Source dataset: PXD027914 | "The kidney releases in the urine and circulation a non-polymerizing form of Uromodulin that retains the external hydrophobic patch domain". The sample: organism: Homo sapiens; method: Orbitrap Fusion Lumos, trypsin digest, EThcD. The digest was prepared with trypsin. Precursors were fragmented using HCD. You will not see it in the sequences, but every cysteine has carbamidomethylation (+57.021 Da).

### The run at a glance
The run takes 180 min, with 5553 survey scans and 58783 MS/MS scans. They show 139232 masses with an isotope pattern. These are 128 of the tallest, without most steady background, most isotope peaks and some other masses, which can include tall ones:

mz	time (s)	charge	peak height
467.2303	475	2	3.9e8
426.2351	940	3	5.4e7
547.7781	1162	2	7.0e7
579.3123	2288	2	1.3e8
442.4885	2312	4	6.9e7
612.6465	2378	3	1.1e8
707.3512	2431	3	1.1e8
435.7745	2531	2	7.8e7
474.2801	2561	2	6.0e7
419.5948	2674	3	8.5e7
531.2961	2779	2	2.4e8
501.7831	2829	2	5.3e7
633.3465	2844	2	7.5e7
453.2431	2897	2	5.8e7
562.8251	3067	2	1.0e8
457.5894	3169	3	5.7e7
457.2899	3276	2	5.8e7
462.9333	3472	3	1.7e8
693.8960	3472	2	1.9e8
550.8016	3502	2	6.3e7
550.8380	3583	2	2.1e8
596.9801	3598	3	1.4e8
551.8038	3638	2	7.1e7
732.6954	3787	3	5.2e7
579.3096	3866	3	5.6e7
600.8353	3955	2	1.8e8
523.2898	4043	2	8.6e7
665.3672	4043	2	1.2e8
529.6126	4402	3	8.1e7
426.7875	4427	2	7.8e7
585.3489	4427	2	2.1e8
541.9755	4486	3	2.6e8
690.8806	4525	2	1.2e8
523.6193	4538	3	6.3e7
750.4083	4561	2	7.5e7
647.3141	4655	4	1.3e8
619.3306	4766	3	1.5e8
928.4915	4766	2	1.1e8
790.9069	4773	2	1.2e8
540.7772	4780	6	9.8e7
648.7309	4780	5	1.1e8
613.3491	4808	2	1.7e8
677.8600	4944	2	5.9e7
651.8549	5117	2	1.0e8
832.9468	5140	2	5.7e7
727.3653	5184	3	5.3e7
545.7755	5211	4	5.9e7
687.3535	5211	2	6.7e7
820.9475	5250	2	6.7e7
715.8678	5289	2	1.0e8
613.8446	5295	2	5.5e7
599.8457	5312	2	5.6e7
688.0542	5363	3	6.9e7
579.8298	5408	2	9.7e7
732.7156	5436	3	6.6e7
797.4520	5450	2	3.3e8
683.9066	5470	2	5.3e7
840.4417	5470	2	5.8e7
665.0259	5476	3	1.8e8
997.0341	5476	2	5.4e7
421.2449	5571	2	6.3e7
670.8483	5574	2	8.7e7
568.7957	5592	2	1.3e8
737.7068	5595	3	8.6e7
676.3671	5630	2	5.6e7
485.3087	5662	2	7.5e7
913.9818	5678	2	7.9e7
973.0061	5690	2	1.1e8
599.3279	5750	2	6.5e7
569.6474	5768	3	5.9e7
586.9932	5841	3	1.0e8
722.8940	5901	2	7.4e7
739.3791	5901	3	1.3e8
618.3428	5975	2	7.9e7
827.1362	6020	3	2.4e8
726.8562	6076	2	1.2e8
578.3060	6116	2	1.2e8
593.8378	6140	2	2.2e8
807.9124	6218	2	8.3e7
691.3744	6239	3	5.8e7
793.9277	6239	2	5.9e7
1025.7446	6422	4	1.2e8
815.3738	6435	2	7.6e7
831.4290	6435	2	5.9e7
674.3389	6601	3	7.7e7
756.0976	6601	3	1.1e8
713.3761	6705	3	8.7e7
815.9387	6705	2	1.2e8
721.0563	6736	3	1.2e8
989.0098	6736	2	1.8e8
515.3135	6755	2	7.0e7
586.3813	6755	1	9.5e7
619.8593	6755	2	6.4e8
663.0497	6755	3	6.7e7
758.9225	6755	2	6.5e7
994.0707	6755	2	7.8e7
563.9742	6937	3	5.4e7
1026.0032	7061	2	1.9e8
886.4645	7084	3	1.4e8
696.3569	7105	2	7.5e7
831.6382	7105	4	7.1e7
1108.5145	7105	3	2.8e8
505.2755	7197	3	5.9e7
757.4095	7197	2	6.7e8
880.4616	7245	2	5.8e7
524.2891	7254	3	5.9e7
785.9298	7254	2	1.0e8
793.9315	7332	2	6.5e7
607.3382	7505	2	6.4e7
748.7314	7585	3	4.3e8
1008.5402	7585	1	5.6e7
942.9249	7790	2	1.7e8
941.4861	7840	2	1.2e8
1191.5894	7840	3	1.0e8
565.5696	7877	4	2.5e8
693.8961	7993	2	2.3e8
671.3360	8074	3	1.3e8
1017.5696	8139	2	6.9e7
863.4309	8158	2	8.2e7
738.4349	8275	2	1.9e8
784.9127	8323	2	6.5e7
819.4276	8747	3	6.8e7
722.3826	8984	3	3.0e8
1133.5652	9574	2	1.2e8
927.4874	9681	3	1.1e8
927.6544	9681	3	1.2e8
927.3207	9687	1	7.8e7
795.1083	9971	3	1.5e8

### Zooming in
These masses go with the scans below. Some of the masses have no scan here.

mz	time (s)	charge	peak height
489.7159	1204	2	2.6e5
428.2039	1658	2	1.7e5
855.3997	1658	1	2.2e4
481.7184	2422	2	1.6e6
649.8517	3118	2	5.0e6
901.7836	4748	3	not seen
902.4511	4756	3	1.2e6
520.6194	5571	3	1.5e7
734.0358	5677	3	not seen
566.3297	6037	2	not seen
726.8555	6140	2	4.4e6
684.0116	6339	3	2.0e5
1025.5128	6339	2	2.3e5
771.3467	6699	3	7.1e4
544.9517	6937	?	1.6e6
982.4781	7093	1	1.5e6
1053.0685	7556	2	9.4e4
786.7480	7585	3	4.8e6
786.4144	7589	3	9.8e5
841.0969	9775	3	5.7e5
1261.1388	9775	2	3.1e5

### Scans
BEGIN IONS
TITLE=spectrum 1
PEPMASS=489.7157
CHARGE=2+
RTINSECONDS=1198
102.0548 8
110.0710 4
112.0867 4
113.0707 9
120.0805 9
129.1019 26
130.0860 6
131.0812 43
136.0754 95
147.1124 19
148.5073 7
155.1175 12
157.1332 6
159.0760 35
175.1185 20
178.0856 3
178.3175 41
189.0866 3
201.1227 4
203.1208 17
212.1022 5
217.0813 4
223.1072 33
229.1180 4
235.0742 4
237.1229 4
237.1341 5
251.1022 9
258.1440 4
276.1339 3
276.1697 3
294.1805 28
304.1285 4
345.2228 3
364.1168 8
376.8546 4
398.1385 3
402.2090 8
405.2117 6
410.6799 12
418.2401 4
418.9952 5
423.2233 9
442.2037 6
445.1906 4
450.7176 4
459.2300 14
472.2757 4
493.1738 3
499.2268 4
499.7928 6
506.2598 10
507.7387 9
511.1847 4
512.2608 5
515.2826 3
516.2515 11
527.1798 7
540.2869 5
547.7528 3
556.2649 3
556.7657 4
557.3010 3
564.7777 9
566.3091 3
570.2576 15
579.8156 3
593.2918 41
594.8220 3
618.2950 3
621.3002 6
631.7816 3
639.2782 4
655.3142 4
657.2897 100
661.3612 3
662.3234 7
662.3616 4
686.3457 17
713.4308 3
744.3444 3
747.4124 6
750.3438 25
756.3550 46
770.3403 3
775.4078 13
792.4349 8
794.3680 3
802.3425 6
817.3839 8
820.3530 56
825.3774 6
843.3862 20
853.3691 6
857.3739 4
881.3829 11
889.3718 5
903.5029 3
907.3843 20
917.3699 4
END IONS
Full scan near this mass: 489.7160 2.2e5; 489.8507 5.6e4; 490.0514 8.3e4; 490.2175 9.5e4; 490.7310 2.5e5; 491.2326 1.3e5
Best match: ASYSM(+15.99)EFK
Match confidence: 0.99
Assignments: imm. E 102.0548; imm. F 120.0805; y1-H2O 129.1019; y1-NH3 130.0860; a2 131.0812; imm. Y 136.0754; y1 147.1124; b2 159.0760; int SY-CO 223.1072; int SM(+15.99) 235.0742; int SY 251.1022; y2-H2O 276.1697; y2 294.1805; b3-H2O 304.1285; int SM(+15.99)E 364.1168; int YSM(+15.99) 398.1385; y3-H2O 405.2117; y6^2+ 410.6799; y3 423.2233; y7-H2O^2+ 445.1906; y4-CH4SO 506.2598; int SM(+15.99)EF 511.1847; int YSM(+15.99)E 527.1798; y4 570.2576; y5-CH4SO 593.2918; y5-H2O 639.2782; y5 657.2897; y6-CH4SO 756.3550; y6-H2O 802.3425; y6 820.3530; y7-CH4SO 843.3862; y7-H2O 889.3718; y7 907.3843

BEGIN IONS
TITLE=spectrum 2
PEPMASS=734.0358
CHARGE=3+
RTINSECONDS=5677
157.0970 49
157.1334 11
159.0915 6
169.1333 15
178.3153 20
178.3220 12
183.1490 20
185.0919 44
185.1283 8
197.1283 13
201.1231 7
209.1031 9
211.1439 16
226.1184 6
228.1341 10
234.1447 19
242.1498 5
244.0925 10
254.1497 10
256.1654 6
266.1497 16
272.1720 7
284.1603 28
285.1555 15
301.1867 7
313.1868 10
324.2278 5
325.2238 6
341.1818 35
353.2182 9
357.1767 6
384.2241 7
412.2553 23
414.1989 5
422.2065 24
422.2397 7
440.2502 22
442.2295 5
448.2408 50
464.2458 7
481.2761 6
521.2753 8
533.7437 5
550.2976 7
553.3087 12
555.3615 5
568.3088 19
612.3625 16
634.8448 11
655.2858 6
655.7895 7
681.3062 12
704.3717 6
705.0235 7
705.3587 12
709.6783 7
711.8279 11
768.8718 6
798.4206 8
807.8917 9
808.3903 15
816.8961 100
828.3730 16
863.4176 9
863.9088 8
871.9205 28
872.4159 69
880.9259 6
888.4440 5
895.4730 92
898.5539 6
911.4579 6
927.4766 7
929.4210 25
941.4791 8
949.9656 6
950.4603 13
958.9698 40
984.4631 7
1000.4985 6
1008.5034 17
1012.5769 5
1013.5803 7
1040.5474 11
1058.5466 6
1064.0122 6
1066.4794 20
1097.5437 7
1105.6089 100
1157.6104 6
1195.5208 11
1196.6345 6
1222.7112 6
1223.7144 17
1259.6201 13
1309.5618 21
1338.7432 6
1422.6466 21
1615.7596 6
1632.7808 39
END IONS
Best match: no confident match

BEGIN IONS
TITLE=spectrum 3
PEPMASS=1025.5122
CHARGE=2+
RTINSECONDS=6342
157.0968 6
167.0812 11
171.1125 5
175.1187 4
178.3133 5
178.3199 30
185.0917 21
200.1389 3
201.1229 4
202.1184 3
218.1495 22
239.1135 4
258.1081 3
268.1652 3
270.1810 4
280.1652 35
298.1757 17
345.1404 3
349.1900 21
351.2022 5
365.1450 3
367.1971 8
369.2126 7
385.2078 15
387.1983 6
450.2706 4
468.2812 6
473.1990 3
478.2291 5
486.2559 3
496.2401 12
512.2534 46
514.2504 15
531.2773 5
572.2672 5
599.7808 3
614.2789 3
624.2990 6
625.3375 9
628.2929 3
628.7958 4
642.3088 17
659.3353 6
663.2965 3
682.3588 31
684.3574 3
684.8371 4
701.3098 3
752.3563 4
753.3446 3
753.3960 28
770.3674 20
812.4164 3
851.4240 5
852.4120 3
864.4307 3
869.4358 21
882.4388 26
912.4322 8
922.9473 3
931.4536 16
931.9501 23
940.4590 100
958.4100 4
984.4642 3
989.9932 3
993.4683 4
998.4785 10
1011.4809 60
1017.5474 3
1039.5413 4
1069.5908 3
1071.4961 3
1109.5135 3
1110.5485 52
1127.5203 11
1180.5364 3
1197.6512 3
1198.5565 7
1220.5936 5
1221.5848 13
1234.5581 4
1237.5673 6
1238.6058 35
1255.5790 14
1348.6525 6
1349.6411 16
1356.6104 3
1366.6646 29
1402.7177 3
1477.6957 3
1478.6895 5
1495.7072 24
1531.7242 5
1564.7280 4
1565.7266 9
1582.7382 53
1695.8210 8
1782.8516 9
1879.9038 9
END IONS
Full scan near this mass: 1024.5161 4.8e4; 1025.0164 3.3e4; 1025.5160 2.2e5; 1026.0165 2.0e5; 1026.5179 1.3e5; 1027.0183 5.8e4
Best match: AVPSLSEQQVEEAGIYMAK
Match confidence: 0.99
Assignments: int PS-CO 157.0968; int PS-H2O 167.0812; b2 171.1125; int PS 185.0917; y2-H2O 200.1389; y2-NH3 201.1229; y2 218.1495; int EQ 258.1081; b3 268.1652; int PSL-H2O 280.1652; int PSL 298.1757; int SEQ 345.1404; y3 349.1900; int PSLS 385.2078; b5-H2O 450.2706; b5 468.2812; int SEQQ 473.1990; y4 512.2534; int PSLSE 514.2504; y5 625.3375; int PSLSEQ 642.3088; y6 682.3588; b7 684.3574; y7 753.3960; b8 812.4164; y8-H2O 864.4307; y8 882.4388; y17-H2O^2+ 931.4536; y17-NH3^2+ 931.9501; y18^2+ 989.9932; y9-H2O 993.4683; y9 1011.4809; b10 1039.5413; y10 1110.5485; y11-H2O 1220.5936; y11-NH3 1221.5848; y11 1238.6058; y12-H2O 1348.6525; y12-NH3 1349.6411; y12 1366.6646; y13-H2O 1477.6957; y13-NH3 1478.6895; y13 1495.7072; y14-H2O 1564.7280; y14-NH3 1565.7266; y14 1582.7382; y15 1695.8210; y16 1782.8516; y17 1879.9038

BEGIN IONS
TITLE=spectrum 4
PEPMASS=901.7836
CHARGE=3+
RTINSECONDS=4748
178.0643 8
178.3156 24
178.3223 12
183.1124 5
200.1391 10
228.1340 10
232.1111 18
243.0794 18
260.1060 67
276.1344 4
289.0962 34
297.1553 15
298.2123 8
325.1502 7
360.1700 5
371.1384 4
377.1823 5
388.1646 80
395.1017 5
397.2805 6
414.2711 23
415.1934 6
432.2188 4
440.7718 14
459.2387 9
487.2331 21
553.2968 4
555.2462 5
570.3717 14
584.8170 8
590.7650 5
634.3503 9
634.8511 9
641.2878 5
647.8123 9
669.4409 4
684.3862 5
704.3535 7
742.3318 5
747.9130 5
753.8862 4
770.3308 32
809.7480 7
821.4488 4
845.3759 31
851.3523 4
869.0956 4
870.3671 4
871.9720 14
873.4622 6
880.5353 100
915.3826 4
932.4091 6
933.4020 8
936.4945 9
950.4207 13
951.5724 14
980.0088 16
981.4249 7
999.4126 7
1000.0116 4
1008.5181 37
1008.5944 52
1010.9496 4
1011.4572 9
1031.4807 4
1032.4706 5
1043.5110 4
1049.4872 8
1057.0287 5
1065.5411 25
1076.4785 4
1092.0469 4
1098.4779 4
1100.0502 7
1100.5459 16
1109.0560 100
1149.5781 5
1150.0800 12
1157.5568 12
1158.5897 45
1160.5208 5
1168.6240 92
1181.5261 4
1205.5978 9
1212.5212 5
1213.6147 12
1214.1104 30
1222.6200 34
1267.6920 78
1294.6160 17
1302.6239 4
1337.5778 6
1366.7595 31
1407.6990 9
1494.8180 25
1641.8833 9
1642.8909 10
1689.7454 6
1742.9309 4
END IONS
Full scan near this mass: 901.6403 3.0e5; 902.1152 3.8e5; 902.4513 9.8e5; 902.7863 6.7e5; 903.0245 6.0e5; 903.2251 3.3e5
Best match: VCQVSNGSETFQVVCGAPNVRPGLK
Match confidence: 0.99
Assignments: int QV-CO 200.1391; int QV 228.1340; a2 232.1111; b2 260.1060; int FQ 276.1344; int CQ 289.0962; a3 360.1700; b3-NH3 371.1384; int TFQ 377.1823; b3 388.1646; y4 414.2711; y8^2+ 440.7718; a4 459.2387; b4 487.2331; y5 570.3717; y11^2+ 584.8170; y12^2+ 634.3503; y12^2+ M+1 634.8511; y6 669.4409; y14^2+ 747.9130; y15^2+ 821.4488; y16^2+ 871.9720; y8 880.5353; y17^2+ 936.4945; y9 951.5724; y18^2+ 980.0088; y19-NH3^2+ 1000.0116; y19^2+ 1008.5181; y10 1008.5944; y20-NH3^2+ 1057.0287; y20^2+ 1065.5411; y21-H2O^2+ 1100.0502; y21-NH3^2+ 1100.5459; y21^2+ 1109.0560; y22-H2O^2+ 1149.5781; y22-NH3^2+ 1150.0800; y22^2+ 1158.5897; y11 1168.6240; y23-H2O^2+ 1213.6147; y23-NH3^2+ 1214.1104; y23^2+ 1222.6200; y12 1267.6920; y24^2+ 1302.6239; b12 1337.5778; y13 1366.7595; y14 1494.8180; y15 1641.8833; y15 M+1 1642.8909; y16 1742.9309

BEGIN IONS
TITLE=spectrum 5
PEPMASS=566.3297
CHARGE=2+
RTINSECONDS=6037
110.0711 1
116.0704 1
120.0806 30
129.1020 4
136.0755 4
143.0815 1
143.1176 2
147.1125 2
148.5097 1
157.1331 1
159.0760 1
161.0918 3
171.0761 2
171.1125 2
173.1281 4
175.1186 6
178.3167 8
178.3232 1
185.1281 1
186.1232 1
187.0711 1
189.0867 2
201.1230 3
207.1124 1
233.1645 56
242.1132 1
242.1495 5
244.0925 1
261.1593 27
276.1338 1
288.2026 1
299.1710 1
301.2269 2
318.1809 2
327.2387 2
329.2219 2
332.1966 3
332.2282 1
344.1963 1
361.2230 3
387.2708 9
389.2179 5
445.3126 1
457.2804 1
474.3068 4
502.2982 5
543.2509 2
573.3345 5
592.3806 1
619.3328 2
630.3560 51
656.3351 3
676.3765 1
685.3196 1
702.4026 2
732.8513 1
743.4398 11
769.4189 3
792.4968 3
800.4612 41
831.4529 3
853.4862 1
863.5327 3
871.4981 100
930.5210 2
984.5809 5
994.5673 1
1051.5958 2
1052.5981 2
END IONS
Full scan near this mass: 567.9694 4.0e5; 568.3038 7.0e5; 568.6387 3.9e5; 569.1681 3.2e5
Best match: FLAGLGADVLR
Match confidence: 0.99
Assignments: imm. F 120.0806; int GL-CO 143.1176; int LA-CO 157.1331; int AD-CO 159.0760; int GL 171.1125; y1 175.1186; int LA 185.1281; int AD 187.0711; a2 233.1645; int LAG 242.1495; int GAD 244.0925; b2 261.1593; y2 288.2026; int AGLG 299.1710; b3 332.1966; a4 361.2230; y3 387.2708; b4 389.2179; a5 474.3068; b5 502.2982; y5 573.3345; b7 630.3560; y7 743.4398; y8 800.4612; y9-H2O 853.4862; y9 871.4981; y10 984.5809

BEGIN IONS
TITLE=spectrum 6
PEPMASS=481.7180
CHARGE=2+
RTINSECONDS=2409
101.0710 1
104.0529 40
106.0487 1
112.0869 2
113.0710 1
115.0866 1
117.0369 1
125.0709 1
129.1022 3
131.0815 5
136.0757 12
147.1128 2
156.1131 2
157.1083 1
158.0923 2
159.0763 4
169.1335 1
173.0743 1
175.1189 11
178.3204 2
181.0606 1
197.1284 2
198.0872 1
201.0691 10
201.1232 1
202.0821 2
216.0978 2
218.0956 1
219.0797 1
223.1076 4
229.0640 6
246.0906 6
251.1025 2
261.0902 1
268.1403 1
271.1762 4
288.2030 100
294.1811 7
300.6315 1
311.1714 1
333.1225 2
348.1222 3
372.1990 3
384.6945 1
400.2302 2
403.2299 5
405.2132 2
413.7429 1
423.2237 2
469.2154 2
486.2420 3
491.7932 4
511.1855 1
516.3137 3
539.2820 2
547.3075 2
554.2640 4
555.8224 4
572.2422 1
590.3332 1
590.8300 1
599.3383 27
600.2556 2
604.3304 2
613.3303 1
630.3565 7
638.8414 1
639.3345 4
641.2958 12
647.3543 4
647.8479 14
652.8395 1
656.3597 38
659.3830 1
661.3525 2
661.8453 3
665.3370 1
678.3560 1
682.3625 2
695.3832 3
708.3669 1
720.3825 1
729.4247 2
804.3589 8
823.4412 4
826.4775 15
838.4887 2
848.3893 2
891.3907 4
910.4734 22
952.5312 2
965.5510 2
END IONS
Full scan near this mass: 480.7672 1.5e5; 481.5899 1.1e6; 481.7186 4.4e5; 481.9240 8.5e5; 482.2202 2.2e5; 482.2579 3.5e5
Compared with scan 1, this peptide measures about 16.00 Da lighter. Recurring here: scan 1's b2, y1, y2 and y3. Shifted by that mass: scan 1's y4 to 554.2640, y5 to 641.2958, y6 to 804.3589, y7 to 891.3907.
Best match: ASYSMEFK
Match confidence: 0.99
Assignments: imm. M 104.0529; y1-H2O 129.1022; a2 131.0815; imm. Y 136.0757; y1 147.1128; b2 159.0763; y2 294.1811; int SME 348.1222; y3-H2O 405.2132; y3 423.2237; int YSME 511.1855; y4 554.2640; y5 641.2958; y6 804.3589; y7 891.3907
Apparently also in the isolation window: MNSQRPVNLDLR, 3+, precursor 481.59. Ions: y1 175.1189; b2 246.0906; y2 288.2030; b3 333.1225; y3 403.2299; y4 516.3137; y5 630.3565; y6 729.4247; y7 826.4775

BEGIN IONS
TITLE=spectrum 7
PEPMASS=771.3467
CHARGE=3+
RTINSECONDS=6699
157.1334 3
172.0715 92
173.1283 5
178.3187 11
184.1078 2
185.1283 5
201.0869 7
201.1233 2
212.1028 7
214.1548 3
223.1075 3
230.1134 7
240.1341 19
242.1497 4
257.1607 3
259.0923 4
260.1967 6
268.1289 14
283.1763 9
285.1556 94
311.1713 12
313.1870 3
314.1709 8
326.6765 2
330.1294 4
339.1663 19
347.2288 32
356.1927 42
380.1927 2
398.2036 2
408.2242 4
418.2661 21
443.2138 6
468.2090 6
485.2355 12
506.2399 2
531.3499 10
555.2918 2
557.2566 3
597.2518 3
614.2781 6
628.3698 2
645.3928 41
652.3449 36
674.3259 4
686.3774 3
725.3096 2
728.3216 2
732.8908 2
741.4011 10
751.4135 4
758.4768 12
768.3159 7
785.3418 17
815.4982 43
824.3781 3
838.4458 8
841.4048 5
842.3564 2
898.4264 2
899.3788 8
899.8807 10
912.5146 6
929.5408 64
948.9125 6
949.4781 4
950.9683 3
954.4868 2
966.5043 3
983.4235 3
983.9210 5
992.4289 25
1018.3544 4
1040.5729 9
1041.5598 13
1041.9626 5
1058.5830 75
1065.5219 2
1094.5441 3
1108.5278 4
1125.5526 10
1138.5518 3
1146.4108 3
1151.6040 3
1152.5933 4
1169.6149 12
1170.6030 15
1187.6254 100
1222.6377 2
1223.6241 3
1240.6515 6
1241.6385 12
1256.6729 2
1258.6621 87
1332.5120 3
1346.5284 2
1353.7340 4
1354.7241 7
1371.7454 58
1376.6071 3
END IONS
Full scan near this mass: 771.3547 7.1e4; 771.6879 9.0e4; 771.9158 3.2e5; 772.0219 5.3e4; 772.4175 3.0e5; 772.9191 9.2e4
Best match: unknown

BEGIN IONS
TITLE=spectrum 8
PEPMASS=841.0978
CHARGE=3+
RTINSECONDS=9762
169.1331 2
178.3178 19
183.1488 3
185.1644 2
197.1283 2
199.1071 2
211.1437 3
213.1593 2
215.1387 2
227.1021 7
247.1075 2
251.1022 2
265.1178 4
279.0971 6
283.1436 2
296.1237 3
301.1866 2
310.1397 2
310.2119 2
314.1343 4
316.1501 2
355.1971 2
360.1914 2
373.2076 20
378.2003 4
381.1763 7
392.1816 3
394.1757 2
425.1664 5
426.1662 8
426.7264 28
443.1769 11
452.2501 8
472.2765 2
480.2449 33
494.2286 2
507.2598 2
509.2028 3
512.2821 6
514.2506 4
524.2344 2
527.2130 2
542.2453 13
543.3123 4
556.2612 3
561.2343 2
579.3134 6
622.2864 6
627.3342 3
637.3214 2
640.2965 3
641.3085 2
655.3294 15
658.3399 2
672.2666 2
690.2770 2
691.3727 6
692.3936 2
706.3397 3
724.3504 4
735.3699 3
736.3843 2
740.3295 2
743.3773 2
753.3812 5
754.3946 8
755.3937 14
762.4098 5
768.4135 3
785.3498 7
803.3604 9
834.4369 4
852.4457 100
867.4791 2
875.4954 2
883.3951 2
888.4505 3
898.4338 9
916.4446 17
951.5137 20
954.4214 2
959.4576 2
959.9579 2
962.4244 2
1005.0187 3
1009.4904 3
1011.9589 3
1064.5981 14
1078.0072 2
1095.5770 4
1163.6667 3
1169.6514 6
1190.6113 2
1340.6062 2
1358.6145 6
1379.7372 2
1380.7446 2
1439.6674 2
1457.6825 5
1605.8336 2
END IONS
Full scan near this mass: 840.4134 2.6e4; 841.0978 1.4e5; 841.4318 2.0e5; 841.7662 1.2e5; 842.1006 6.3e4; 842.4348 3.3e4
Best match: YDFYTLLPESEVIVPPDAVPEK
Match confidence: 0.95
Assignments: int VP-CO 169.1331; int LP-CO 183.1488; int VI-CO 185.1644; int VP 197.1283; int PE-CO 199.1071; int LP 211.1437; int VI 213.1593; int TL 215.1387; int PE 227.1021; int YT-H2O 247.1075; a2 251.1022; int YT 265.1178; b2 279.0971; int PES-H2O 296.1237; int PPD 310.1397; int IVP 310.2119; int PES 314.1343; int SEV 316.1501; y3-H2O 355.1971; y3 373.2076; y7^2+ 378.2003; int PPDA 381.1763; b3 426.1662; y8^2+ 426.7264; int PESE 443.1769; y4 472.2765; int PPDAV 480.2449; int DFYT 527.2130; int PESEV 542.2453; y5 543.3123; y6-NH3 641.3085; int PESEVI 655.3294; y6 658.3399; b5-H2O 672.2666; b5 690.2770; y7 755.3937; b6-H2O 785.3498; b6 803.3604; y8-H2O 834.4369; y8 852.4457; a7 888.4505; b7-H2O 898.4338; b7 916.4446; y9 951.5137; y10 1064.5981; y11 1163.6667; b11-H2O 1340.6062; b11 1358.6145; y13 1379.7372; y13 M+1 1380.7446; b12-H2O 1439.6674; b12 1457.6825; y15 1605.8336

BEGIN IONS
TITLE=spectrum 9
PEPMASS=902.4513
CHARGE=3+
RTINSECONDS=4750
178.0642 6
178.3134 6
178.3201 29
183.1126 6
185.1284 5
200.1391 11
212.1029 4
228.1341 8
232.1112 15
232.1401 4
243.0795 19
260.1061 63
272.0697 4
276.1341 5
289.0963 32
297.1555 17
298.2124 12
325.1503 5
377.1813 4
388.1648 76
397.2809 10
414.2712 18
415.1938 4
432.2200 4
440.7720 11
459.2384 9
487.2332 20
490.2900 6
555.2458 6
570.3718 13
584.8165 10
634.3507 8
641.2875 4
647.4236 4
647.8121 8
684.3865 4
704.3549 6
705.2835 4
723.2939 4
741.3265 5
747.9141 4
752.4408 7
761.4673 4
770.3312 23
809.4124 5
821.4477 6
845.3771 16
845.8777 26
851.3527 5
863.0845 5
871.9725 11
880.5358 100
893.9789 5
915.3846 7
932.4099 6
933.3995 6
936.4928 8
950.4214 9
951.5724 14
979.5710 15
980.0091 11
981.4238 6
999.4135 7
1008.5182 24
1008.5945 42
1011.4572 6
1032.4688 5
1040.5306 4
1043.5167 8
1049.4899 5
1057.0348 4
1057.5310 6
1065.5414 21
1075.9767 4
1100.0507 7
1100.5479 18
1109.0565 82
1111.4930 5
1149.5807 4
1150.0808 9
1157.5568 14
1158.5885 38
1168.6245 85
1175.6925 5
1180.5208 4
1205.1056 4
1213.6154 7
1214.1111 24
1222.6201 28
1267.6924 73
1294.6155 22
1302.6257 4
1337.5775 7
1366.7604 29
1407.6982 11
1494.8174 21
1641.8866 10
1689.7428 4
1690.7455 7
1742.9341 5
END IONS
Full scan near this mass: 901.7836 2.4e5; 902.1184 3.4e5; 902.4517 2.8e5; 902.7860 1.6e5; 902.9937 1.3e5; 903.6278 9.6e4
Best match: VCQVSNGSETFQVVCGAPNVRPGLK isolated at M+2
Match confidence: 0.99
Assignments: int QV-CO 200.1391; int PN 212.1029; int QV 228.1341; a2 232.1112; b2 260.1061; int FQ 276.1341; int CQ 289.0963; int TFQ 377.1813; b3 388.1648; y4 414.2712; y8^2+ 440.7720; a4 459.2384; b4 487.2332; y5 570.3718; y11^2+ 584.8165; y12^2+ 634.3507; y14^2+ 747.9141; y15^2+ 821.4477; y16^2+ 871.9725; y8 880.5358; y17^2+ 936.4928; y9 951.5724; y18^2+ 980.0091; y19^2+ 1008.5182; y10 1008.5945; y20-NH3^2+ 1057.0348; y20-NH3^2+ M+1 1057.5310; y20^2+ 1065.5414; y21-H2O^2+ 1100.0507; y21-NH3^2+ 1100.5479; y21^2+ 1109.0565; y22-H2O^2+ 1149.5807; y22-NH3^2+ 1150.0808; y22^2+ 1158.5885; y11 1168.6245; y23-H2O^2+ 1213.6154; y23-NH3^2+ 1214.1111; y23^2+ 1222.6201; y12 1267.6924; y24^2+ 1302.6257; b12 1337.5775; y13 1366.7604; y14 1494.8174; y15 1641.8866; y16 1742.9341

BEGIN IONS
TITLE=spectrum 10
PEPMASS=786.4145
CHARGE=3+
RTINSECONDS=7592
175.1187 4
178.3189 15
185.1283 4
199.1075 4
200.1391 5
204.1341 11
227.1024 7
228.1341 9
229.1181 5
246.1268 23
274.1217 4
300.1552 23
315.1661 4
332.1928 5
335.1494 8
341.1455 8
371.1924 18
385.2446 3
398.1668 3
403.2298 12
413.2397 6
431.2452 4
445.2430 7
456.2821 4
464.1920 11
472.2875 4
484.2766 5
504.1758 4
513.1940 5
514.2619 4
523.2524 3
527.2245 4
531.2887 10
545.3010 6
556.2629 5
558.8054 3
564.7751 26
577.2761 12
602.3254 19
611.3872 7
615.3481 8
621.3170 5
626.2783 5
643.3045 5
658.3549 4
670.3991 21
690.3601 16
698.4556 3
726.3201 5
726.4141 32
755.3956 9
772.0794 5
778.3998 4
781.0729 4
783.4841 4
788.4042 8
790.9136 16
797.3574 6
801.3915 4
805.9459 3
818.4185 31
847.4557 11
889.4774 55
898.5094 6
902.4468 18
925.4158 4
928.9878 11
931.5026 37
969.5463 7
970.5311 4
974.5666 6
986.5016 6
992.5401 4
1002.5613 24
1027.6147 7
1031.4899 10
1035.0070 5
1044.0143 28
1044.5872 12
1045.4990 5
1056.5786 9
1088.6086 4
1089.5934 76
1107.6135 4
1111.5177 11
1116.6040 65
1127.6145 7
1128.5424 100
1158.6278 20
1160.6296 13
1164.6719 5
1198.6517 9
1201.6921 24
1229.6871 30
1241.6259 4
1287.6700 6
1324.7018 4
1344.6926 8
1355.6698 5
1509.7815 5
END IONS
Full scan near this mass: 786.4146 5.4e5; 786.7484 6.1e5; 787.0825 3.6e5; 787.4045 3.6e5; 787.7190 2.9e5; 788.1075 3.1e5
Best match: LRELVDYINLPENWAQAQGK
Match confidence: 0.99
Assignments: int PE-CO 199.1075; int IN-CO 200.1391; y2 204.1341; int PE 227.1024; int IN 228.1341; y3-NH3 315.1661; y3 332.1928; int PEN 341.1455; y4 403.2298; b7^2+ 445.2430; y5-NH3 514.2619; int PENW 527.2245; y5 531.2887; y10-NH3^2+ 556.2629; b9^2+ 558.8054; y10^2+ 564.7751; y6 602.3254; b5 611.3872; b10^2+ 615.3481; y11^2+ 621.3170; int PENWAQ 726.3201; b6 726.4141; y7 788.4042; b7 889.4774; y8 902.4468; a8 974.5666; b8 1002.5613; y9 1031.4899; a9 1088.6086; y10-NH3 1111.5177; b9 1116.6040; y10 1128.5424; a10 1201.6921; b10 1229.6871; y11 1241.6259; y12 1355.6698
Apparently also in the isolation window: GATGENLLQLLECR, 2+, precursor 787.41. Ions: y1 175.1187; y2 335.1494; y3 464.1920; y4 577.2761; b7 643.3045; y5 690.3601; y6 818.4185; y7 931.5026; y8 1044.5872; y9 1158.6278; y10 1287.6700; y11 1344.6926

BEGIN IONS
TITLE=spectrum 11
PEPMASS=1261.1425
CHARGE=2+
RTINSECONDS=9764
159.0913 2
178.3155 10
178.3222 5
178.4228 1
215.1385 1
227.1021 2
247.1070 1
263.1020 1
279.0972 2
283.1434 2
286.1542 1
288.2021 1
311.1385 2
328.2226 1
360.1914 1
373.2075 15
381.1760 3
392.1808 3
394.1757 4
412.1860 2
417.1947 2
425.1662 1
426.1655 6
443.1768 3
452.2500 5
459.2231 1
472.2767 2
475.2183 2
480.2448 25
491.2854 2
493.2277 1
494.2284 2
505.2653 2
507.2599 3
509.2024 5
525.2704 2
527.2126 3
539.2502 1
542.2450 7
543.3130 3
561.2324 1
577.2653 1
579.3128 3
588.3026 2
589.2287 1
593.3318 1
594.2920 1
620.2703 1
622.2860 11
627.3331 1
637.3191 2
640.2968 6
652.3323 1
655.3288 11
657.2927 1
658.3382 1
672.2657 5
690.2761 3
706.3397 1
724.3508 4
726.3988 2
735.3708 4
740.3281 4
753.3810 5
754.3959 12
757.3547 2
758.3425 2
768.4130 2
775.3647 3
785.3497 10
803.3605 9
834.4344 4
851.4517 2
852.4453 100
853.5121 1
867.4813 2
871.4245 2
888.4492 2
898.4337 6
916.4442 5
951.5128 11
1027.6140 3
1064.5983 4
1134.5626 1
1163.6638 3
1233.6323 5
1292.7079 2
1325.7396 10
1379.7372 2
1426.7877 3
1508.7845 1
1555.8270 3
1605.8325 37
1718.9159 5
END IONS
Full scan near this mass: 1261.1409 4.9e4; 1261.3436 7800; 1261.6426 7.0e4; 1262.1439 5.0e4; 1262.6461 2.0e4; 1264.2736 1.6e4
Same neutral mass as scan 8, in a different charge state and at about the same time. Shared peaks include scan 8's y5, y6, y8, y9, y10, y11, y13 and y15.
Best match: YDFYTLLPESEVIVPPDAVPEK
Match confidence: 0.99
Assignments: int TL 215.1385; int PE 227.1021; int DF 263.1020; b2 279.0972; int FY-CO 283.1434; int FY 311.1385; int TLL 328.2226; y3 373.2075; int PPDA 381.1760; int FYT-H2O 394.1757; int FYT 412.1860; b3 426.1655; int PESE 443.1768; y4 472.2767; int PPDAV 480.2448; int YTLL 491.2854; int FYTL 525.2704; int DFYT 527.2126; int PESEV 542.2450; y5 543.3130; a4 561.2324; b4 589.2287; int PESEVI 655.3288; y6 658.3382; b5-H2O 672.2657; b5 690.2761; a6 775.3647; b6-H2O 785.3497; b6 803.3605; y8-H2O 834.4344; y16-NH3^2+ 851.4517; y8 852.4453; a7 888.4492; b7-H2O 898.4337; b7 916.4442; y9 951.5128; y10 1064.5983; y11 1163.6638; y12 1292.7079; y13 1379.7372; y14 1508.7845; y15 1605.8325; y16 1718.9159

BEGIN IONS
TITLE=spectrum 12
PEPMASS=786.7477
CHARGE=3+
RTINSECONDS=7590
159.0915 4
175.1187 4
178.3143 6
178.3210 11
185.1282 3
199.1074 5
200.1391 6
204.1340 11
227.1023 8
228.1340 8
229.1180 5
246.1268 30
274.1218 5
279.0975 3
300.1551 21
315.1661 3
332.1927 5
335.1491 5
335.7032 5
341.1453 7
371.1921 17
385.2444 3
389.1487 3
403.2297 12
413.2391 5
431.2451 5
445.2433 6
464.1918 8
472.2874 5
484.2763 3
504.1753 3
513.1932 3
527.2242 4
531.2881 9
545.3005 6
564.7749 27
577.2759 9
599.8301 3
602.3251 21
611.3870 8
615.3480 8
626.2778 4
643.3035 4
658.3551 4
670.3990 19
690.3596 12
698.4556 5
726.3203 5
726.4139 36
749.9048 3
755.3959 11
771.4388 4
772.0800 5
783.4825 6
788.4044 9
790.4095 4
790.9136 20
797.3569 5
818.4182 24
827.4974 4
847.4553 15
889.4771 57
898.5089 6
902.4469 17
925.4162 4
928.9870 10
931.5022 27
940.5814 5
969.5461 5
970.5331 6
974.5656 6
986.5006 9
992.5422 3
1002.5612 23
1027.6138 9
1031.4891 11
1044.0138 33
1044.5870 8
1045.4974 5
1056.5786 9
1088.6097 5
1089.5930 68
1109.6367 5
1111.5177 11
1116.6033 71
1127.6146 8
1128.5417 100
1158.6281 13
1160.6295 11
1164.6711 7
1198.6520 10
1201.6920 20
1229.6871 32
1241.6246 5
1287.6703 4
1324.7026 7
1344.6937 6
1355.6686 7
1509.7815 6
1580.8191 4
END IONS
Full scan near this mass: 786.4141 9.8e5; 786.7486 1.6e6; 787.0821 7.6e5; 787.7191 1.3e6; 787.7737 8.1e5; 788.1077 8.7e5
Best match: LRELVDYINLPENWAQAQGK isolated at M+1
Match confidence: 0.99
Assignments: imm. W 159.0915; int PE-CO 199.1074; int IN-CO 200.1391; y2 204.1340; int PE 227.1023; int IN 228.1340; int DY 279.0975; y3-NH3 315.1661; y3 332.1927; int PEN 341.1453; y4 403.2297; b7^2+ 445.2433; int PENW 527.2242; y5 531.2881; y10^2+ 564.7749; y6 602.3251; b5 611.3870; b10^2+ 615.3480; int PENWAQ 726.3203; b6 726.4139; y7 788.4044; b7 889.4771; y8 902.4469; a8 974.5656; b8 1002.5612; y9 1031.4891; a9 1088.6097; y10-NH3 1111.5177; b9 1116.6033; y10 1128.5417; a10 1201.6920; b10 1229.6871; y11 1241.6246; y12 1355.6686

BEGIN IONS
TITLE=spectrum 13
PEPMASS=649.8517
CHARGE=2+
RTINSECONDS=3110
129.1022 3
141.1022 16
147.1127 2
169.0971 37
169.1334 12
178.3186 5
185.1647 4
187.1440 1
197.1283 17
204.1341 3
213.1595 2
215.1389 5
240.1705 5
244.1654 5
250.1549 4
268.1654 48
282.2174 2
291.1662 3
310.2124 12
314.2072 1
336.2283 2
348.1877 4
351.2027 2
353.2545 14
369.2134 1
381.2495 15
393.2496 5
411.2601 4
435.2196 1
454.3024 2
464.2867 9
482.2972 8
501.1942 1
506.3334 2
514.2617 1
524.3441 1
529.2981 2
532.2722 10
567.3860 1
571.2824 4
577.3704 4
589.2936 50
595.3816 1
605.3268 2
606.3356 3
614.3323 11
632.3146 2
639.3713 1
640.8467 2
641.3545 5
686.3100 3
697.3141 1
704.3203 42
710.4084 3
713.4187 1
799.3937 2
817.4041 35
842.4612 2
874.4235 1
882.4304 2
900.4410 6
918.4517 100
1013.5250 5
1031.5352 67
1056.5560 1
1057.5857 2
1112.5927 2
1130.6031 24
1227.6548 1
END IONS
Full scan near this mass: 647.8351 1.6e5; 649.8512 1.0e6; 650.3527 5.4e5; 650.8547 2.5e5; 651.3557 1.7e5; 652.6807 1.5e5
Best match: APVITIDGPSGSGK
Match confidence: 0.99
Assignments: y1-H2O 129.1022; a2 141.1022; y1 147.1127; b2 169.0971; int PV-CO 169.1334; int VI-CO 185.1647; int IT-CO 187.1440; int PV 197.1283; y2 204.1341; int VI 213.1595; int IT 215.1389; a3 240.1705; b3-H2O 250.1549; b3 268.1654; y3 291.1662; int PVI 310.2124; int VIT 314.2072; y4 348.1877; a4 353.2545; b4 381.2495; int PVIT 411.2601; y5 435.2196; a5 454.3024; b5-H2O 464.2867; b5 482.2972; y6-H2O 514.2617; int PVITI 524.3441; y6 532.2722; a6 567.3860; y7-H2O 571.2824; b6-H2O 577.3704; y7 589.2936; b6 595.3816; y13-H2O^2+ 605.3268; y13^2+ 614.3323; int PVITID 639.3713; precursor-H2O^2+ 640.8467; y8-H2O 686.3100; y8 704.3203; b7 710.4084; y9-H2O 799.3937; y9 817.4041; y10-H2O 900.4410; y10 918.4517; y11-H2O 1013.5250; y11 1031.5352; y12-H2O 1112.5927; y12 1130.6031; y13 1227.6548

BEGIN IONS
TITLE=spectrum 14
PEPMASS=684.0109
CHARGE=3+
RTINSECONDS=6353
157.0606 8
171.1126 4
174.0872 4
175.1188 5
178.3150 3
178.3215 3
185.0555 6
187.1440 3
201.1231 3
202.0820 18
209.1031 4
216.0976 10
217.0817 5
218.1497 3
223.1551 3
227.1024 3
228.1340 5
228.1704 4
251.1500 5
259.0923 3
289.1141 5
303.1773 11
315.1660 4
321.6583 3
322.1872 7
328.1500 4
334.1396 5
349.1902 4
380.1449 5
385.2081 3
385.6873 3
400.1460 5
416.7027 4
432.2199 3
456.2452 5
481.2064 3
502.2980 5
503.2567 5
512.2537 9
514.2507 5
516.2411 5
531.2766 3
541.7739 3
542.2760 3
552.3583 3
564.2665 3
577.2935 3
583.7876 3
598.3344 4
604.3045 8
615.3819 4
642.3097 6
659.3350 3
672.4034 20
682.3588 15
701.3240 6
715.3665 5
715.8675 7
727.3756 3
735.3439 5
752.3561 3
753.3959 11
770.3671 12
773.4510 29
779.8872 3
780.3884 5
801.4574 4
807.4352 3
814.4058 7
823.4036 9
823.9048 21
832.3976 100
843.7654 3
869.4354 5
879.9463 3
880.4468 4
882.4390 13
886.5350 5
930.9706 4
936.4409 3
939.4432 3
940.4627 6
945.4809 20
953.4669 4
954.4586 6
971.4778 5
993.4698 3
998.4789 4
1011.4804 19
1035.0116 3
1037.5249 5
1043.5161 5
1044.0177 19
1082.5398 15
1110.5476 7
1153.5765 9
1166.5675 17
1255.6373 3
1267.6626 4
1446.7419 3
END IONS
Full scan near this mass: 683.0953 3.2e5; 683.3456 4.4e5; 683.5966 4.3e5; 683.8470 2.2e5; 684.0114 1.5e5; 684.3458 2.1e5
The same neutral mass as scan 3, at another charge and at about the same time. The peaks in common include that scan's y2, y3, y4, y6, y7, y8, y9 and y10.
Best match: AVPSLSEQQVEEAGIYMAK
Match confidence: 0.90
Assignments: b2 171.1126; y2-NH3 201.1231; y2 218.1497; y3 349.1902; y4 512.2537; y6 682.3588; y7 753.3959; y8 882.4390; y9-H2O 993.4698; y9 1011.4804; y10 1110.5476
Apparently also in the isolation window: SNSQVKPETLSEYLAHLPMTAEQR, 4+, precursor 683.10. Ions: y1 175.1188; b2 202.0820; b3 289.1141; y2 303.1773; y3 432.2199; y4 503.2567; b5 516.2411; y5 604.3045; y6 735.3439; y7 832.3976; y8 945.4809; b9 971.4778; y9 1082.5398; y10 1153.5765

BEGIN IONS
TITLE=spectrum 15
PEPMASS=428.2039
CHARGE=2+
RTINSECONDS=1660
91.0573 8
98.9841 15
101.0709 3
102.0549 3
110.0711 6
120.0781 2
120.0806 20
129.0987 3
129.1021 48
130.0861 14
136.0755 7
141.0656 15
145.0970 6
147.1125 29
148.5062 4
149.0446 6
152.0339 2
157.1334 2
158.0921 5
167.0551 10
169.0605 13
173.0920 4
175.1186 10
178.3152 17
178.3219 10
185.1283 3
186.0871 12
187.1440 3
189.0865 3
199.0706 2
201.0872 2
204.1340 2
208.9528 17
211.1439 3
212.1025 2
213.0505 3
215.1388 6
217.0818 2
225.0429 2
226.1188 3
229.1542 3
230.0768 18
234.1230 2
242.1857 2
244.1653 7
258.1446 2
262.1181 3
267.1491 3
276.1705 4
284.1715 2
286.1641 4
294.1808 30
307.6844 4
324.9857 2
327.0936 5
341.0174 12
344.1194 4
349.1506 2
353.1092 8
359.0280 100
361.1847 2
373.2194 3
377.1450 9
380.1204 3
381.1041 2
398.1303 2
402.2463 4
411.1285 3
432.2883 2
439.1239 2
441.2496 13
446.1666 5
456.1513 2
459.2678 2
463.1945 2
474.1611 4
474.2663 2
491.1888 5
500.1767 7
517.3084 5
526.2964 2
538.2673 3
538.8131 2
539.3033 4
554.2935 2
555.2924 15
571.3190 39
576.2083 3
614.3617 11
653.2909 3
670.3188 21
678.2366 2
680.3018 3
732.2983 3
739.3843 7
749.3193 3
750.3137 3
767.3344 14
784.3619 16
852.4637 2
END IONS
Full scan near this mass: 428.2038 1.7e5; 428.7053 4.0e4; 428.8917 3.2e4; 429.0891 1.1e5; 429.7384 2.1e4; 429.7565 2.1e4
Best match: ANDNFFK
Match confidence: 0.99
Assignments: imm. F 120.0806; y1-H2O 129.1021; y1-NH3 130.0861; y1 147.1125; a2 158.0921; b2-NH3 169.0605; b2 186.0871; y2-H2O 276.1705; y2 294.1808; int NDN 344.1194; int DNF 377.1450; b4-NH3 398.1303; y3 441.2496; int NDNF 491.1888; y4-NH3 538.2673; y4 555.2924; y5-NH3 653.2909; y5 670.3188; y6-NH3 767.3344; y6 784.3619

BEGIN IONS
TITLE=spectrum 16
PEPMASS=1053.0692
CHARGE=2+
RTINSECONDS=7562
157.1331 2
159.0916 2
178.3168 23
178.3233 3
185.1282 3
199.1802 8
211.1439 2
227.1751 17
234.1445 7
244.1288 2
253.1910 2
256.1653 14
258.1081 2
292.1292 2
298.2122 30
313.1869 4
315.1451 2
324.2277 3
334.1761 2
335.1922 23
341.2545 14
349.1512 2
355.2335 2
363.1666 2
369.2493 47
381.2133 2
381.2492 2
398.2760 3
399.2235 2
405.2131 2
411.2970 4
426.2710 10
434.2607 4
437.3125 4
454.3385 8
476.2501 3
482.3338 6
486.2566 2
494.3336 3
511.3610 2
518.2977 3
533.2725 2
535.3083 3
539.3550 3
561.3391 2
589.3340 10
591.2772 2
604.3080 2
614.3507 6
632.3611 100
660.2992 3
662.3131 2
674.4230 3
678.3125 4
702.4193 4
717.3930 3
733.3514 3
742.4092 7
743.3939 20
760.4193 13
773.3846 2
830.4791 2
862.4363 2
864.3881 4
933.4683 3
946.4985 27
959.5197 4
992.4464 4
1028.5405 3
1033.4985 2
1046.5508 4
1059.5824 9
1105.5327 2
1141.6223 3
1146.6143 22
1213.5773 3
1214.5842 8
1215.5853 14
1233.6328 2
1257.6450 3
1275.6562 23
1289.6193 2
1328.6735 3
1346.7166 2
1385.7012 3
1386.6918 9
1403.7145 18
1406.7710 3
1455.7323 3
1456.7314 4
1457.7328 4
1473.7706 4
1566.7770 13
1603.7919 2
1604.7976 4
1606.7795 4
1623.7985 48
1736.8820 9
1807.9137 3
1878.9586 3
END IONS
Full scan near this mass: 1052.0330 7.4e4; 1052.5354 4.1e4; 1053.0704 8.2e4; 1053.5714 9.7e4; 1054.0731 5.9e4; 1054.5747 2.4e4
Best match: LLAAIGYQESLWQPTVTSK
Match confidence: 0.99
Assignments: int LA-CO 157.1331; imm. W 159.0916; int LA 185.1282; a2 199.1802; b2 227.1751; y2 234.1445; int LAA 256.1653; int QE 258.1081; int YQ 292.1292; b3 298.2122; int AAIG 313.1869; int WQ 315.1451; int IGY 334.1761; y3 335.1922; a4 341.2545; int GYQ 349.1512; b4 369.2493; int PTVT 399.2235; int AIGY 405.2131; y4 434.2607; a5 454.3385; b5 482.3338; int PTVTS 486.2566; a6 511.3610; y5 535.3083; b6 539.3550; y6-H2O 614.3507; y6 632.3611; a7 674.4230; b7 702.4193; y7-H2O 742.4092; y7-NH3 743.3939; y7 760.4193; b8 830.4791; y8 946.4985; b9 959.5197; b10-H2O 1028.5405; b10 1046.5508; y9 1059.5824; b11-H2O 1141.6223; y10 1146.6143; y11-H2O 1257.6450; y11 1275.6562; y12-H2O 1385.7012; y12-NH3 1386.6918; y12 1403.7145; b13 1473.7706; y13 1566.7770; y14-NH3 1606.7795; y14 1623.7985; y15 1736.8820; y16 1807.9137; y17 1878.9586

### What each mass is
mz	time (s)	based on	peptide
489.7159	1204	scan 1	ASYSM(+15.99)EFK
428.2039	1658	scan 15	ANDNFFK
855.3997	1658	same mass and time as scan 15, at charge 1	ANDNFFK
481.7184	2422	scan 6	ASYSMEFK
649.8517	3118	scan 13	APVITIDGPSGSGK
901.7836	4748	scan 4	VCQVSNGSETFQVVCGAPNVRPGLK
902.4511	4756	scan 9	VCQVSNGSETFQVVCGAPNVRPGLK isolated at M+2
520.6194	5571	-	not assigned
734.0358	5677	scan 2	not assigned
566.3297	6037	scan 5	FLAGLGADVLR
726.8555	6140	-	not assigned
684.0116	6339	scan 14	AVPSLSEQQVEEAGIYMAK
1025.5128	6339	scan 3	AVPSLSEQQVEEAGIYMAK
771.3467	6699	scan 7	not assigned
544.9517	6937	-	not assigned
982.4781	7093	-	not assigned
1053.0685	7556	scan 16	LLAAIGYQESLWQPTVTSK
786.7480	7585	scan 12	LRELVDYINLPENWAQAQGK isolated at M+1
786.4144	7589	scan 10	LRELVDYINLPENWAQAQGK
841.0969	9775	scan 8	YDFYTLLPESEVIVPPDAVPEK
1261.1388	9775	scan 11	YDFYTLLPESEVIVPPDAVPEK